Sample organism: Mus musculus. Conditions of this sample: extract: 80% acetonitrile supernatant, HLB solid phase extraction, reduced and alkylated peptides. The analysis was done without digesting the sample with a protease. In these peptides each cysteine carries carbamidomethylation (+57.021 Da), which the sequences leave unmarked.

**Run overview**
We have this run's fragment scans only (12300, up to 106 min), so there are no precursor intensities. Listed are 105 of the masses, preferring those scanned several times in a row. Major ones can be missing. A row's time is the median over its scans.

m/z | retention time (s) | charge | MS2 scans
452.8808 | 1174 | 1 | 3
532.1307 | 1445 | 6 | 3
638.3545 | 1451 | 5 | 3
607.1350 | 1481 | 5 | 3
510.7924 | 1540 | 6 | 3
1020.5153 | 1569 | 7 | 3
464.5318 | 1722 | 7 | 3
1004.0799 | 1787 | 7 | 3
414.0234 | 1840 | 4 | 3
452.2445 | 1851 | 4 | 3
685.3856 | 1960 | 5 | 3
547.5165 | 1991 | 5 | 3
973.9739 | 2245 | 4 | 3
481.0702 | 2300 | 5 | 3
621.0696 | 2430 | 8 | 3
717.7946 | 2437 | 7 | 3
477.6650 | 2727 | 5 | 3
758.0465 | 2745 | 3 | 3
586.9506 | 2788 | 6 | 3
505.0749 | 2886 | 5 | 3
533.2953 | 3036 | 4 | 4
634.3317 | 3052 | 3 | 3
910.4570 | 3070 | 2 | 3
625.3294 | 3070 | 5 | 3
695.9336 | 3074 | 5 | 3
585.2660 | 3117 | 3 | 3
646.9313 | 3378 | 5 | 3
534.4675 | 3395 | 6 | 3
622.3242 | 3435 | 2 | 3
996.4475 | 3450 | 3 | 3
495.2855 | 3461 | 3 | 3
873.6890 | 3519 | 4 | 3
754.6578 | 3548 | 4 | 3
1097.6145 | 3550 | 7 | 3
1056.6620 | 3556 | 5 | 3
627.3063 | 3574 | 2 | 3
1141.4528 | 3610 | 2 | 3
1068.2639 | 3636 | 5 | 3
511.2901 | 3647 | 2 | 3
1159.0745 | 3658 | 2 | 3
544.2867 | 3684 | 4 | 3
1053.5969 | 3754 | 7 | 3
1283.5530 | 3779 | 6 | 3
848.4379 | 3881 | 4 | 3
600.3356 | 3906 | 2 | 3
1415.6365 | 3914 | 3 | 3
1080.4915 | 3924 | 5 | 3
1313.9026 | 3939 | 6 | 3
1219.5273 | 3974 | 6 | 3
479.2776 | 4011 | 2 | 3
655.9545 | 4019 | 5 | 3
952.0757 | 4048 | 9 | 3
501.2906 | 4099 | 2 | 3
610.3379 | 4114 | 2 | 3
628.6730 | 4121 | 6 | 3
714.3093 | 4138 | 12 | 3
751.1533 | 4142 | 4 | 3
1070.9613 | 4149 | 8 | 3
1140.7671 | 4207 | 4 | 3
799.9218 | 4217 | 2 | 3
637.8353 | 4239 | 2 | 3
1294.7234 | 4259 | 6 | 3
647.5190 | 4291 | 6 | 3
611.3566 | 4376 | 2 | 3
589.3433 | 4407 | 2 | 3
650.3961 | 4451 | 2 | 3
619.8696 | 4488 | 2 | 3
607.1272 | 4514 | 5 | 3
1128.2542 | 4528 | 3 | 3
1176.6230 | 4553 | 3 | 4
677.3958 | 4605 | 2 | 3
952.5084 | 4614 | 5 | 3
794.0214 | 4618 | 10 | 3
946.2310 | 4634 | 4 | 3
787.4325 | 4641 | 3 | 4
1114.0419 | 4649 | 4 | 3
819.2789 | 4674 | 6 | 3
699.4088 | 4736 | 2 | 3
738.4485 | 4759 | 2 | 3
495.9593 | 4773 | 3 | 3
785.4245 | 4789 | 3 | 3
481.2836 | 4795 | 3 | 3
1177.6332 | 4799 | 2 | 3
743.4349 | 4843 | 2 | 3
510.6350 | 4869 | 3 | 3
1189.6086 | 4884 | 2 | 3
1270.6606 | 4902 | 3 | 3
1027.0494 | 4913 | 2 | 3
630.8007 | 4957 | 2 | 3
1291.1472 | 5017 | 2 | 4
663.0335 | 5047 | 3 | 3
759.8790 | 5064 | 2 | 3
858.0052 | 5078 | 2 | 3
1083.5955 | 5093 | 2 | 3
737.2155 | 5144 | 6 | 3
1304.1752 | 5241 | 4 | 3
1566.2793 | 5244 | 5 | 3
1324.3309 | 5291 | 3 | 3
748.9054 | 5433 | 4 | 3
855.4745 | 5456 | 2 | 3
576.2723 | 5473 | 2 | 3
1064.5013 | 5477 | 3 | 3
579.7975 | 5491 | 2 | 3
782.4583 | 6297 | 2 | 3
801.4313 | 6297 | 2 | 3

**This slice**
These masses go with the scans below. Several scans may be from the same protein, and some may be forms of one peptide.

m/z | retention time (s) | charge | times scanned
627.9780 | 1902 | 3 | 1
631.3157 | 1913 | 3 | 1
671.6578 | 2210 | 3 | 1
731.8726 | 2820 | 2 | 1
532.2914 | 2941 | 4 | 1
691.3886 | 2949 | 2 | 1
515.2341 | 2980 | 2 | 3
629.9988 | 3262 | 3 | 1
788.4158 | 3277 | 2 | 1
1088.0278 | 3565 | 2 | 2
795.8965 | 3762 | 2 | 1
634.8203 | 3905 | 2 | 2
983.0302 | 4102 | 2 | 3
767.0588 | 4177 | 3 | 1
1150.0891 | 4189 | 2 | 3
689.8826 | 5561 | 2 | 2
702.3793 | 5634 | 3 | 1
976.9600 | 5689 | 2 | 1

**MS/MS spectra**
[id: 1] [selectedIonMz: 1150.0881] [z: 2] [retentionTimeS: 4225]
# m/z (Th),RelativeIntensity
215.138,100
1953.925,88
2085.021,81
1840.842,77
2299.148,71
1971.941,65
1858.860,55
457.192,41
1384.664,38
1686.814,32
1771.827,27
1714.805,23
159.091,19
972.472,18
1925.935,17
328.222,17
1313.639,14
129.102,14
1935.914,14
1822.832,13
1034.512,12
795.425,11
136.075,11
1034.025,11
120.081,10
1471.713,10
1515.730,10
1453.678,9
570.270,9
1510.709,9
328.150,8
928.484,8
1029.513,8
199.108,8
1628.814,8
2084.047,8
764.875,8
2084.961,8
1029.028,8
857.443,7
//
Peptide matches: {"PTEEPKLGSTCLASGWGSIIPV": 0.99}
Source protein: Kallikrein 1-related peptidase b1 (Klk1b1, P00755)
Interpreted peaks: y_2 (215.138) | y_3 (328.222) | b_2 (199.108) | b_3 (328.150) | b_4 (457.192) | b_7 (795.425) | b_12 (1313.639) | b_13 (1384.664) | b_14 (1471.713) | b_16 (1714.805) | b_17 (1771.827) | b_18 (1858.860) | b_19 (1971.941) | b_20 (2085.021) | y_20-NH3 (2084.047) | b_15-H2O (1510.709) | b_18-H2O (1840.842) | b_19-H2O (1953.925) | b_20-NH3 2+ (1034.512) | a_16 (1686.814) | parent (2299.148) | W immonium (159.091)

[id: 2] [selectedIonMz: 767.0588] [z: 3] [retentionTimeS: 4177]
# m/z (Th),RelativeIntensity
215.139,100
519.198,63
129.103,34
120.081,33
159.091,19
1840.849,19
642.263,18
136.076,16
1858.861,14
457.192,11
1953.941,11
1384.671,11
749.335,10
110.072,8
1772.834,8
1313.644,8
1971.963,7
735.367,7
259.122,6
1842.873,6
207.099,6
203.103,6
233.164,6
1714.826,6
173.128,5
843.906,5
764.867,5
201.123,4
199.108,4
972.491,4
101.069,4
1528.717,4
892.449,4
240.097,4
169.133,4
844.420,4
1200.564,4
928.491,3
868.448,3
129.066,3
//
Same neutral mass as scan 1, at another charge. Shared peaks include that scan's b_2, b_4, b_12, b_13, b_16, b_18, b_19 and y_2.
Peptide matches: {"PTEEPKLGSTCLASGWGSIIPV": 0.90}
Source protein: Kallikrein 1-related peptidase b1 (Klk1b1, P00755)
Interpreted peaks: y_2 (215.139) | b_2 (199.108) | b_4 (457.192) | b_11 (1200.564) | b_12 (1313.644) | b_13 (1384.671) | b_15 (1528.717) | b_15 2+ (764.867) | b_16 (1714.826) | b_18 (1858.861) | b_19 (1971.963) | b_18-H2O (1840.849) | b_19-H2O (1953.941) | int(SI-CO) (173.128) | int(SI) (201.123) | W immonium (159.091)

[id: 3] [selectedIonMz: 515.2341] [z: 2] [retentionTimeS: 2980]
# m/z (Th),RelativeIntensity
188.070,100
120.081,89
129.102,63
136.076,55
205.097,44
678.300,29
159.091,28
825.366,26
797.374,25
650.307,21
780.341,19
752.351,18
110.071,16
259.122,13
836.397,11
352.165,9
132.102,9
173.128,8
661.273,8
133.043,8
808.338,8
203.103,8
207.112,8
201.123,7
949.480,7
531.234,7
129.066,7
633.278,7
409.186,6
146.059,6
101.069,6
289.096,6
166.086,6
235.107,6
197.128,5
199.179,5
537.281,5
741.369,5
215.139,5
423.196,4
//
Peptide matches: {"AGCKNFFW": 0.85}
Source protein: Somatostatin (Sst, P60041)
Interpreted peaks: y_1 (205.097) | y_2 (352.165) | y_5 (741.369) | b_2 (129.066) | b_3 (289.096) | b_5 (531.234) | b_6 (678.300) | b_7 (825.366) | b_6-NH3 (661.273) | b_7-NH3 (808.338) | a_2 (101.069) | a_6 (650.307) | a_7 (797.374) | int(NFF) (409.186) | int(KNFF) (537.281) | F immonium (120.081) | C(cam) immonium (133.043) | W immonium (159.091)

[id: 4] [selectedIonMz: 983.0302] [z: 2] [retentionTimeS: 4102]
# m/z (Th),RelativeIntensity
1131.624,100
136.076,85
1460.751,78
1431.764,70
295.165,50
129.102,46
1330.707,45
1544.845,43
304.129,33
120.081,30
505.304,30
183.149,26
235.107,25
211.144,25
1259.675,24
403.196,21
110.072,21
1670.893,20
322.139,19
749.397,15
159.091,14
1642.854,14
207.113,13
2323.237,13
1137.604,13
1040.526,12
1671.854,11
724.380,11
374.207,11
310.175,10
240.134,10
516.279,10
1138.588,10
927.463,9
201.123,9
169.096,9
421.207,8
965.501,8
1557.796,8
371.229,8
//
Peptide matches: {"YASVLTAQPRLMEPIYL": 0.99}
Source protein: Elongation factor 2 (Eef2, P58252)
Interpreted peaks: y_2 (295.165) | y_4 (505.304) | y_9 (1131.624) | y_10 (1259.675) | y_11 (1330.707) | y_12 (1431.764) | y_13 (1544.845) | b_2 (235.107) | b_3 (322.139) | b_4 (421.207) | b_13 (1460.751) | b_14 (1557.796) | b_15 (1670.893) | b_3-H2O (304.129) | b_4-H2O (403.196) | b_5-H2O (516.279) | a_2 (207.113) | int(PI-CO) (183.149) | int(PI) (211.144) | int(ASVL) (371.229) | int(PIY) (374.207) | int(PRLMEP) (724.380) | Y immonium (136.076)

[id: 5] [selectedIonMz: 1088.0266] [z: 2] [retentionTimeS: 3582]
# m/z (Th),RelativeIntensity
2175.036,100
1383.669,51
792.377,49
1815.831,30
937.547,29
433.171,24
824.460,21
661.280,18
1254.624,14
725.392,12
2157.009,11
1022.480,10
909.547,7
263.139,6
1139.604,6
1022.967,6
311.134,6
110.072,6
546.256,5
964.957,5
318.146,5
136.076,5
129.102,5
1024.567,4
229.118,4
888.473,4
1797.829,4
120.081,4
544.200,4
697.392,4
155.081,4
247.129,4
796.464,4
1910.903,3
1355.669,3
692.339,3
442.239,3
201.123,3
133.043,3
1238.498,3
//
Peptide matches: {"PTRSPSVVISDDEPGYDLDL": 0.99}
Source protein: Hypoxanthine-guanine phosphoribosyltransferase (Hprt1, P00493)
Interpreted peaks: y_2 (247.129) | y_7 (792.377) | y_11 (1238.498) | b_4 (442.239) | b_7 (725.392) | b_8 (824.460) | b_9 (937.547) | b_10 (1024.567) | b_11 (1139.604) | b_12 (1254.624) | b_13 (1383.669) | b_13 2+ (692.339) | b_17 (1815.831) | b_18 2+ (964.957) | b_19 2+ (1022.480) | y_2-H2O (229.118) | b_17-H2O (1797.829) | b_18-H2O (1910.903) | a_7 (697.392) | a_8 (796.464) | a_9 (909.547) | a_13 (1355.669) | parent (2175.036) | int(PG) (155.081) | int(IS) (201.123) | int(PGY) (318.146) | int(PGYD) (433.171) | int(PGYDL) (546.256) | int(PGYDLD) (661.280) | Y immonium (136.076)

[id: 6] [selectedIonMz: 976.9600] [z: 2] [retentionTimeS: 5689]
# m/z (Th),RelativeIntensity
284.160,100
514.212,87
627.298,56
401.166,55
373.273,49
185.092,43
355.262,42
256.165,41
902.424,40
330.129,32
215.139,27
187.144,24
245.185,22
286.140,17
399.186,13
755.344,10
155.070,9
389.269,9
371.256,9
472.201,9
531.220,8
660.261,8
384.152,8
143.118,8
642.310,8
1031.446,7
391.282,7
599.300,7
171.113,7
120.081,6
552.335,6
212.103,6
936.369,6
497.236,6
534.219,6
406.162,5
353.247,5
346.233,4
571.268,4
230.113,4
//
Peptide matches: {"(+42.01)-AAVDDLQFEEFGDGATLL": 0.99}
Source protein: Protein YIPF1 (Yipf1, Q91VU1)
Interpreted peaks: y_2 (245.185) | y_3 (346.233) | b_2 (185.092) | b_3 (284.160) | b_4 (399.186) | b_5 (514.212) | b_6 (627.298) | b_8 (902.424) | a_3 (256.165) | a_6 (599.300) | int(AV-CO) (143.118) | int(AV) (171.113) | int(TL-CO) (187.144) | int(GAT-H2O) (212.103) | int(TL) (215.139) | int(GAT) (230.113) | int(AVD) (286.140) | int(VDD) (330.129) | int(AVDD) (401.166) | int(FEE) (406.162) | int(DDLQ) (472.201) | int(QFEE) (534.219) | F immonium (120.081)

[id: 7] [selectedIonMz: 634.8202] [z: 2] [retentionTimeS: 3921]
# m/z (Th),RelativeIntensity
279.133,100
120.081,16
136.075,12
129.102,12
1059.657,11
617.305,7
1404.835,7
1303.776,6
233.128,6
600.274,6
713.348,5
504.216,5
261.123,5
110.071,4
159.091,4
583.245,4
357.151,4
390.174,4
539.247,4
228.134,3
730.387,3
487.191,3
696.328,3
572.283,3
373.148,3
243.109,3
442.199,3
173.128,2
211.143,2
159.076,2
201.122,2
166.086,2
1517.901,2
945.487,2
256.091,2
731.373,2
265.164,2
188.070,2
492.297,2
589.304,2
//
Peptide matches: {"NGGGAFLIPYLM(+15.99)": 0.98}
Source protein: Sodium- and chloride-dependent glycine transporter 2 (Slc6a5, Q761V0)
Interpreted peaks: y_2 (279.133) | y_3 (442.199) | y_4 (539.247) | b_5 (357.151) | b_6 (504.216) | b_7 (617.305) | b_8 (730.387) | b_6-NH3 (487.191) | b_7-NH3 (600.274) | b_8-NH3 (713.348) | a_7 (589.304) | int(IP) (211.143) | int(PY-CO) (233.128) | int(GGGA) (243.109) | int(PY) (261.123) | F immonium (120.081) | Y immonium (136.075)

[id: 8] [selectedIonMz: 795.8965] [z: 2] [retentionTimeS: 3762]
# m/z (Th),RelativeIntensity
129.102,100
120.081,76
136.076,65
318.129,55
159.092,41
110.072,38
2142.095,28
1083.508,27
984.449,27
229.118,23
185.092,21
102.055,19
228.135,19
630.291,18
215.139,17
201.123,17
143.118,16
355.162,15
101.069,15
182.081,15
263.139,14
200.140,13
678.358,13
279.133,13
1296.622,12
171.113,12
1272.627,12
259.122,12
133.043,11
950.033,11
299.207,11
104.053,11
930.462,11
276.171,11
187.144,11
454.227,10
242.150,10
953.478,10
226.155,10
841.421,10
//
Peptide matches: {"VEIQCPEQVVGGIY": 0.90}
Source protein: Elongation factor 2 (Eef2, P58252)
Interpreted peaks: y_1 (182.081) | b_2 (229.118) | b_5 (630.291) | b_8 (984.449) | b_9 (1083.508) | b_12 (1296.622) | a_2 (201.123) | int(GGI) (228.135) | int(PEQ) (355.162) | int(PEQV) (454.227) | Q immonium (101.069) | E immonium (102.055) | C(cam) immonium (133.043) | Y immonium (136.076)

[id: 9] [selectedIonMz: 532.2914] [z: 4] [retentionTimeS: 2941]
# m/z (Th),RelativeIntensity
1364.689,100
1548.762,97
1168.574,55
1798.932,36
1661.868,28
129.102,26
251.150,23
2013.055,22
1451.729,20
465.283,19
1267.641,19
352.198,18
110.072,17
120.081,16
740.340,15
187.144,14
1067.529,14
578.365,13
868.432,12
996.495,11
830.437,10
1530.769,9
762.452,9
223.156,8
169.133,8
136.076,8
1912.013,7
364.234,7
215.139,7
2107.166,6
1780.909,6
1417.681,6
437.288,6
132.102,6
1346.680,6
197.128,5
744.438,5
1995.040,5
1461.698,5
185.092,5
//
Peptide matches: {"ITIHLPSPVTAQKYRCEL": 0.99}
Source protein: Elongation factor 2 (Eef2, P58252)
Interpreted peaks: y_1 (132.102) | y_5 (740.340) | y_6 (868.432) | y_7 (996.495) | y_8 (1067.529) | y_9 (1168.574) | y_10 (1267.641) | y_11 (1364.689) | y_12 (1451.729) | y_14 (1661.868) | y_15 (1798.932) | y_16 (1912.013) | y_17 (2013.055) | b_2 (215.139) | b_4 (465.283) | b_5 (578.365) | b_7 (762.452) | b_17 (1995.040) | y_11-H2O (1346.680) | y_13-H2O (1530.769) | y_15-H2O (1780.909) | b_2-H2O (197.128) | b_7-H2O (744.438) | a_2 (187.144) | a_4 (437.288) | int(PS) (185.092) | int(IH-CO) (223.156) | int(IH) (251.150) | int(TIH) (352.198) | int(IHL) (364.234) | H immonium (110.072) | Y immonium (136.076)

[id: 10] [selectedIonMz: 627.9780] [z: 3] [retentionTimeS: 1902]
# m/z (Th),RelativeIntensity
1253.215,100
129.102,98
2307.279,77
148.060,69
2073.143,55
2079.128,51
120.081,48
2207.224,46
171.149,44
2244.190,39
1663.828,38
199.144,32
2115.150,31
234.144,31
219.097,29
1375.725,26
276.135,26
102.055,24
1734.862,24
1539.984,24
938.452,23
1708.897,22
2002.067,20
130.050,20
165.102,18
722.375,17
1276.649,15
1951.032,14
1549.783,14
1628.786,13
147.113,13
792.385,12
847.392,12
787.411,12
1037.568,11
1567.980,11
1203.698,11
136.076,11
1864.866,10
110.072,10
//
Peptide matches: {"FQTKSAELNKEVSSNAE": 0.90}
Source protein: Keratin, type I cytoskeletal 13 (Krt13, P08730) (or a close relative), a common contaminant
Interpreted peaks: y_1 (148.060) | y_2 (219.097) | b_2 (276.135) | b_7 (792.385) | b_11 (1276.649) | b_12 (1375.725) | b_14 (1549.783) | b_15 (1663.828) | b_16 (1734.862) | y_1-H2O (130.050) | E immonium (102.055) | F immonium (120.081)

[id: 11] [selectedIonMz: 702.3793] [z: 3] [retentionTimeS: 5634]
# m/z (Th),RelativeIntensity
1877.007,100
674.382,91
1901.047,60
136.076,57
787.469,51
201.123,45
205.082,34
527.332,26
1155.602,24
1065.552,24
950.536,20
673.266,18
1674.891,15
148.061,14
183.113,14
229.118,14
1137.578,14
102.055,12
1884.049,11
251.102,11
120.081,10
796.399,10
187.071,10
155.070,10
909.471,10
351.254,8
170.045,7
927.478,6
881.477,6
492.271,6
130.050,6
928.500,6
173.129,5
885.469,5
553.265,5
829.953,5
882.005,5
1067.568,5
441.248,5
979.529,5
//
Peptide matches: {"EVDNIRSILDYISRLLGE": 0.99}
Source protein: ABPBG15_bg17 (Abpbg15_bg17, A0A089N3E7)
Interpreted peaks: y_1 (148.061) | y_2 (205.082) | y_6 (674.382) | y_7 (787.469) | y_8 (950.536) | y_9 (1065.552) | y_16 (1877.007) | b_2 (229.118) | b_8 (927.478) | b_10 (1155.602) | b_14 (1674.891) | b_16 (1901.047) | b_17 2+ (979.529) | y_1-H2O (130.050) | y_2-H2O (187.071) | b_5-H2O (553.265) | b_7-H2O (796.399) | b_8-H2O (909.471) | b_10-H2O (1137.578) | b_15-H2O 2+ (885.469) | a_1 (102.055) | a_2 (201.123) | Y immonium (136.076)

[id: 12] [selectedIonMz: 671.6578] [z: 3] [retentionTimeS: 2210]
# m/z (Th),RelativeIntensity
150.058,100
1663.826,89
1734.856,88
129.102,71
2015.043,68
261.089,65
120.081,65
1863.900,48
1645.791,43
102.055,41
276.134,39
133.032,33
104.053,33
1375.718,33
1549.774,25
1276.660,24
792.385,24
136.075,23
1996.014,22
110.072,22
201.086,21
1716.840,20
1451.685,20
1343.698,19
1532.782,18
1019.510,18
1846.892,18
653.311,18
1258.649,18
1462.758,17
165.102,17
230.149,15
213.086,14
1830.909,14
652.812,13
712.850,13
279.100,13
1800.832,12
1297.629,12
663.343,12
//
Relative to scan 10, this peptide measures about 131.04 Da heavier. Shared peaks include that scan's b_2, b_7, b_11, b_12, b_14, b_15 and b_16. Moved by the same mass: that scan's y_1 to 279.100 (y_2 here).
Peptide matches: {"FQTKSAELNKEVSSNAEM": 0.99}
Source protein: Keratin, type I cytoskeletal 13 (Krt13, P08730) (or a close relative), a common contaminant
Interpreted peaks: y_1 (150.058) | y_2 (279.100) | b_2 (276.134) | b_6 (663.343) | b_7 (792.385) | b_9 (1019.510) | b_11 (1276.660) | b_12 (1375.718) | b_13 (1462.758) | b_14 (1549.774) | b_15 (1663.826) | b_16 (1734.856) | b_17 (1863.900) | y_2-H2O (261.089) | b_11-H2O (1258.649) | b_16-H2O (1716.840) | b_17-NH3 (1846.892) | int(AE) (201.086) | int(TK) (230.149) | E immonium (102.055) | M immonium (104.053) | F immonium (120.081)

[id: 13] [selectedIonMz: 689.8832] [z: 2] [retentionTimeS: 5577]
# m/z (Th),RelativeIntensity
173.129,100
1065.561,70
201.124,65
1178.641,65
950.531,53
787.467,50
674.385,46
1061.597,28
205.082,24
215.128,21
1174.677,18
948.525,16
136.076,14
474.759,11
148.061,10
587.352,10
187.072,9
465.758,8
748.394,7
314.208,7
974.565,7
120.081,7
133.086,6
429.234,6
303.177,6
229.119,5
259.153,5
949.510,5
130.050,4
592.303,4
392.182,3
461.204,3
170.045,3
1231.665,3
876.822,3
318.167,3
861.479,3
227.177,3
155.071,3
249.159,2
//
Compared with scan 11, this peptide measures about 726.36 Da lighter. Shared peaks include scan 11's y_1, y_2, y_6, y_7, y_8 and y_9. Shifted by that mass: that scan's b_10 to 429.234 (b_4 here), b_14 to 948.525 (b_8 here), b_16 to 1174.677 (b_10 here).
Peptide matches: {"SILDYISRLLGE": 0.99}
Source protein: ABPBG15_bg17 (Abpbg15_bg17, A0A089N3E7)
Interpreted peaks: y_1 (148.061) | y_2 (205.082) | y_3 (318.167) | y_5 (587.352) | y_6 (674.385) | y_7 (787.467) | y_8 (950.531) | y_9 (1065.561) | y_10 (1178.641) | b_2 (201.124) | b_3 (314.208) | b_4 (429.234) | b_5 (592.303) | b_8 (948.525) | b_8 2+ (474.759) | b_9 (1061.597) | b_10 (1174.677) | y_1-H2O (130.050) | y_2-H2O (187.072) | b_8-H2O 2+ (465.758) | a_2 (173.129) | int(IL) (227.177) | int(LD) (229.119) | int(LDY) (392.182) | Y immonium (136.076)

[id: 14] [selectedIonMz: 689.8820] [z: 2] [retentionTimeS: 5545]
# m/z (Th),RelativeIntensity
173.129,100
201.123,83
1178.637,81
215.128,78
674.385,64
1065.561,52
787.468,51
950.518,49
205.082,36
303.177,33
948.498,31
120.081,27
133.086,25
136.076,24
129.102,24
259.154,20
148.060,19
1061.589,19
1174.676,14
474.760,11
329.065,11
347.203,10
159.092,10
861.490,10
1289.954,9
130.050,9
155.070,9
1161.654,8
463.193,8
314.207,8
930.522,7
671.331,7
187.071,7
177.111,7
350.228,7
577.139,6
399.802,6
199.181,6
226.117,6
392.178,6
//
Same precursor as scan 13. The peaks in common include that scan's b_10, y_1, y_2, y_6, y_7, y_8, y_9 and y_10.
Peptide matches: {"SILDYISRLLGE": 0.99}
Source protein: ABPBG15_bg17 (Abpbg15_bg17, A0A089N3E7)
Interpreted peaks: y_1 (148.060) | y_2 (205.082) | y_6 (674.385) | y_7 (787.468) | y_8 (950.518) | y_9 (1065.561) | y_10 (1178.637) | b_2 (201.123) | b_3 (314.207) | b_8 2+ (474.760) | b_9 (1061.589) | b_10 (1174.676) | y_1-H2O (130.050) | y_2-H2O (187.071) | a_2 (173.129) | int(LDY) (392.178) | Y immonium (136.076)

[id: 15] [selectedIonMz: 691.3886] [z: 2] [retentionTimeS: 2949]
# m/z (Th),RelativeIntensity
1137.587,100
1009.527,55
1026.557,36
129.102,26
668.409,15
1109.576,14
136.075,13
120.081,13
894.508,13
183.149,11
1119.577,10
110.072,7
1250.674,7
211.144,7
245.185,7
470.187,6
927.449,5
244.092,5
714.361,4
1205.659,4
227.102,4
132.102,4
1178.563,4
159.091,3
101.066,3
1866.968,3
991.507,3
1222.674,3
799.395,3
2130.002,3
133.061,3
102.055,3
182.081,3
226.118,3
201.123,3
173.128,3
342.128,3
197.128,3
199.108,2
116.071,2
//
Peptide matches: {"PILRSTPEDQIL": 0.99}
Source protein: Malectin (Mlec, Q6ZQI3)
Interpreted peaks: y_1 (132.102) | y_2 (245.185) | y_6 (714.361) | b_2 (211.144) | b_6 (668.409) | b_8 (894.508) | b_9 (1009.527) | b_10 (1137.587) | b_11 (1250.674) | b_9-H2O (991.507) | b_10-H2O (1119.577) | a_2 (183.149) | a_11 (1222.674) | int(TP) (199.108) | int(PE) (227.102) | int(DQ) (244.092) | int(PED) (342.128) | int(PEDQ) (470.187) | E immonium (102.055)

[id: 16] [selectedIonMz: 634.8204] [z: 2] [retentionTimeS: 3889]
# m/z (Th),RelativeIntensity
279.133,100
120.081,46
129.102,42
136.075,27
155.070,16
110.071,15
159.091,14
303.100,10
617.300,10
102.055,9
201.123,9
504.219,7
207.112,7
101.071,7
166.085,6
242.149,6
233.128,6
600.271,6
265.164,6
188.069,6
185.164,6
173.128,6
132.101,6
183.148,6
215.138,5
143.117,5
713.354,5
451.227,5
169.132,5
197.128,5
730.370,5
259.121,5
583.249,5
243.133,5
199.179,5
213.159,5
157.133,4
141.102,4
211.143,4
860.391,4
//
The same precursor as scan 7. Recurring here: that scan's b_6, b_7 and y_2.
Peptide matches: {"NGGGAFLIPYLM(+15.99)": 0.55}
Source protein: Sodium- and chloride-dependent glycine transporter 2 (Slc6a5, Q761V0), if the peptide is right
Interpreted peaks: y_2 (279.133) | b_6 (504.219) | b_7 (617.300) | y_1-CH4SO (102.055) | y_2-CH4SO (215.138) | b_7-NH3 (600.271) | b_8-NH3 (713.354) | int(IP-CO) (183.148) | int(IP) (211.143) | F immonium (120.081) | Y immonium (136.075)

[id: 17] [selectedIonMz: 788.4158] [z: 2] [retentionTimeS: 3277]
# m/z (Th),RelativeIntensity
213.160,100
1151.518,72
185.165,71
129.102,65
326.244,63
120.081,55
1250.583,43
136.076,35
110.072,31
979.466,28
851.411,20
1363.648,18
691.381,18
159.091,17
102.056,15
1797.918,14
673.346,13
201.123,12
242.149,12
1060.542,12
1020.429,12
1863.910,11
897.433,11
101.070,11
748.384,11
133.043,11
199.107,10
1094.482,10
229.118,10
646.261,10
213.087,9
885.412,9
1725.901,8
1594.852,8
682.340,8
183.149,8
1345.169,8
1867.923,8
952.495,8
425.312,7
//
Peptide matches: {"LVIVGDGACGKTCLL": 0.99}
Source protein: Transforming protein RhoA (Rhoa, Q9QUI0) (or a close relative)
Interpreted peaks: y_6 (691.381) | y_7 (851.411) | y_9 (979.466) | y_11 (1151.518) | y_12 (1250.583) | y_13 2+ (682.340) | b_2 (213.160) | b_3 (326.244) | b_4 (425.312) | a_2 (185.165) | C(cam) immonium (133.043)

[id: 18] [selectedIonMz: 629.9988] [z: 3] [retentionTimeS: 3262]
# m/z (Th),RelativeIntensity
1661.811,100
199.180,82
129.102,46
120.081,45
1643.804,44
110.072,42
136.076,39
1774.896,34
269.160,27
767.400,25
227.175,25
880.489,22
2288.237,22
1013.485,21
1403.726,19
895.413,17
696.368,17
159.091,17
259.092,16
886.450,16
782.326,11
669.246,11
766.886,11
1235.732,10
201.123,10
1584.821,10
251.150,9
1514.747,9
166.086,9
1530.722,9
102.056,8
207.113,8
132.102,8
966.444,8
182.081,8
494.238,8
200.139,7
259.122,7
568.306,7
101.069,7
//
Peptide matches: {"IIEESGEHIIAGAGELHL": 0.99}
Source protein: Elongation factor 2 (Eef2, P58252)
Interpreted peaks: y_1 (132.102) | y_2 (269.160) | y_5 (568.306) | y_7 (696.368) | y_8 (767.400) | y_9 (880.489) | y_14 (1403.726) | y_15 2+ (766.886) | y_16 (1661.811) | y_17 (1774.896) | b_2 (227.175) | b_8 (895.413) | y_2-H2O (251.150) | y_15-H2O (1514.747) | y_16-H2O (1643.804) | a_2 (199.180) | int(EE) (259.092) | E immonium (102.056) | H immonium (110.072)

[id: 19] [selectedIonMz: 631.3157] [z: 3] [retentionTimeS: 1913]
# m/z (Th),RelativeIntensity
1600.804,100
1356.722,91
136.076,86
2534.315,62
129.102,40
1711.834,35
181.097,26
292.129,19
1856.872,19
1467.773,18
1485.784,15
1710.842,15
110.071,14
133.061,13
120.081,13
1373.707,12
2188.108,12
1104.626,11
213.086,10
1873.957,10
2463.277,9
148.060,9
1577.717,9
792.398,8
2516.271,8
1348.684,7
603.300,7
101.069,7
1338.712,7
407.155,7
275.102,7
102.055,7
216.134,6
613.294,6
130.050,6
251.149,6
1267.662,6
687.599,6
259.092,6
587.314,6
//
Peptide matches: {"YQDEPSAQHRLVSKSF": 0.60}
Source protein: Kallikrein 1-related peptidase b1 (Klk1b1, P00755), if the peptide is right
Interpreted peaks: y_12 (1356.722) | y_13 (1485.784) | y_14 (1600.804) | b_2 (292.129) | b_3 (407.155) | y_12-H2O (1338.712) | y_13-H2O (1467.773) | y_14-NH3 2+ (792.398) | y_15-H2O (1710.842) | y_15-NH3 (1711.834) | b_2-NH3 (275.102) | int(SK) (216.134) | Q immonium (101.069) | E immonium (102.055) | H immonium (110.071) | F immonium (120.081) | Y immonium (136.076)

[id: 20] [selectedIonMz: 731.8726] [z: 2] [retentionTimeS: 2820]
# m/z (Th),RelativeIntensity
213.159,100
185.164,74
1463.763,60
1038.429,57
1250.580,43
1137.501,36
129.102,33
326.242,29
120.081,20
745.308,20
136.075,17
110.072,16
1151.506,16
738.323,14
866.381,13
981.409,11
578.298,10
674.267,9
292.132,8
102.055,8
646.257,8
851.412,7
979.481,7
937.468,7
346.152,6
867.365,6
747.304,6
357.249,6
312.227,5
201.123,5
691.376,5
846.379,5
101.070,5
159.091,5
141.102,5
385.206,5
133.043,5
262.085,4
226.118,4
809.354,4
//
Relative to scan 17, this peptide measures about 113.09 Da lighter. Recurring here: that scan's b_2 and b_3. Moved by the same mass: scan 17's y_6 to 578.298 (y_5 here), y_7 to 738.323 (y_6 here), y_9 to 866.381 (y_8 here), y_11 to 1038.429 (y_10 here), y_12 to 1137.501 (y_11 here).
Peptide matches: {"LVIVGDGACGKTCL": 0.99}
Source protein: Transforming protein RhoA (Rhoa, Q9QUI0) (or a close relative)
Interpreted peaks: y_2 (292.132) | y_5 (578.298) | y_6 (738.323) | y_7 (809.354) | y_8 (866.381) | y_9 (981.409) | y_10 (1038.429) | y_11 (1137.501) | y_12 (1250.580) | b_2 (213.159) | b_3 (326.242) | a_2 (185.164) | int(TC) (262.085) | int(VIV) (312.227) | int(CGK) (346.152) | int(IVGD) (385.206) | C(cam) immonium (133.043)

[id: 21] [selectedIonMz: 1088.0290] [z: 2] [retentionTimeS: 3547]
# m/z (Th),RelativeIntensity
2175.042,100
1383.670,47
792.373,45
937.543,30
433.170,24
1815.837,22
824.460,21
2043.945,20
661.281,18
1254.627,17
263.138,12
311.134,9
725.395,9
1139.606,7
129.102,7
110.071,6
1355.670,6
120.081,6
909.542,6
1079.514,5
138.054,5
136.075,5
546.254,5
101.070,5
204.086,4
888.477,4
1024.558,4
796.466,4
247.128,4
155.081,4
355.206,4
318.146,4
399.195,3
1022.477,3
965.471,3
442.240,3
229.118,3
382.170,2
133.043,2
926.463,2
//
Same precursor as scan 5. The peaks in common include scan 5's b_9, b_11, b_12, b_13, b_17, b_19 2+, y_2 and y_7.
Peptide matches: {"PTRSPSVVISDDEPGYDLDL": 0.99}
Source protein: Hypoxanthine-guanine phosphoribosyltransferase (Hprt1, P00493)
Interpreted peaks: y_2 (247.128) | y_7 (792.373) | b_3 (355.206) | b_4 (442.240) | b_7 (725.395) | b_8 (824.460) | b_9 (937.543) | b_11 (1139.606) | b_12 (1254.627) | b_13 (1383.670) | b_17 (1815.837) | b_19 (2043.945) | b_19 2+ (1022.477) | y_2-H2O (229.118) | a_8 (796.466) | a_13 (1355.670) | parent-NH3 2+ (1079.514) | parent (2175.042) | int(PG) (155.081) | int(PGY) (318.146) | int(PGYD) (433.170) | int(PGYDL) (546.254) | int(PGYDLD) (661.281) | Y immonium (136.075)

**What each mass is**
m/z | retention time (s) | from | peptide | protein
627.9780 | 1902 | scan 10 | FQTKSAELNKEVSSNAE | Krt13 (or a close relative), a contaminant
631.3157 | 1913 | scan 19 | YQDEPSAQHRLVSKSF (uncertain) | Klk1b1, if the peptide is right
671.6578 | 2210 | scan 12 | FQTKSAELNKEVSSNAEM | Krt13 (or a close relative), a contaminant
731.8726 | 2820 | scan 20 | LVIVGDGACGKTCL | Rhoa (or a close relative)
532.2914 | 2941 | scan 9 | ITIHLPSPVTAQKYRCEL | Eef2
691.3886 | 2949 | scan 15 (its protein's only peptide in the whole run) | PILRSTPEDQIL | Mlec (rests on one peptide)
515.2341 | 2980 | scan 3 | AGCKNFFW | Sst
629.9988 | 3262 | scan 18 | IIEESGEHIIAGAGELHL | Eef2
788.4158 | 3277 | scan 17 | LVIVGDGACGKTCLL | Rhoa (or a close relative)
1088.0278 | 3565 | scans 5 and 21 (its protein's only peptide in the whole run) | PTRSPSVVISDDEPGYDLDL | Hprt1 (rests on one peptide)
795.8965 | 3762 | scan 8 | VEIQCPEQVVGGIY | Eef2
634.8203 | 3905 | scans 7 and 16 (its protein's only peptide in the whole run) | NGGGAFLIPYLM(+15.99) | Slc6a5 (rests on one peptide)
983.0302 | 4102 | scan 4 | YASVLTAQPRLMEPIYL | Eef2
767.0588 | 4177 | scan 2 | PTEEPKLGSTCLASGWGSIIPV | Klk1b1
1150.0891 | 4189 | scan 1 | PTEEPKLGSTCLASGWGSIIPV | Klk1b1
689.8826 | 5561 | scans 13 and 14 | SILDYISRLLGE | ABPBG15_bg17 (A0A089N3E7)
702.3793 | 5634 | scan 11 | EVDNIRSILDYISRLLGE | ABPBG15_bg17 (A0A089N3E7)
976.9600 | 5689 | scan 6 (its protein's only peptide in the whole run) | (+42.01)-AAVDDLQFEEFGDGATLL | Yipf1 (rests on one peptide)

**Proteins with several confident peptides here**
- Scans 4, 8, 9 and 18: 4 peptides of Elongation factor 2 (Eef2, P58252). These scans cover residues 354-371, 537-554 and 730-760 of its 858 residues.
- Scans 10 and 12: 2 peptides of Keratin, type I cytoskeletal 13 (Krt13, P08730), a common contaminant. These scans cover residues 288-305 of its 437 residues.
- Scans 11, 13 and 14: 2 peptides of ABPBG15_bg17 (Abpbg15_bg17, A0A089N3E7). These scans cover residues 91-108 of its 108 residues.
- Scans 17 and 20: 2 peptides of Transforming protein RhoA (Rhoa, Q9QUI0). These scans cover residues 8-22 of its 193 residues. Each could also come from a close relative.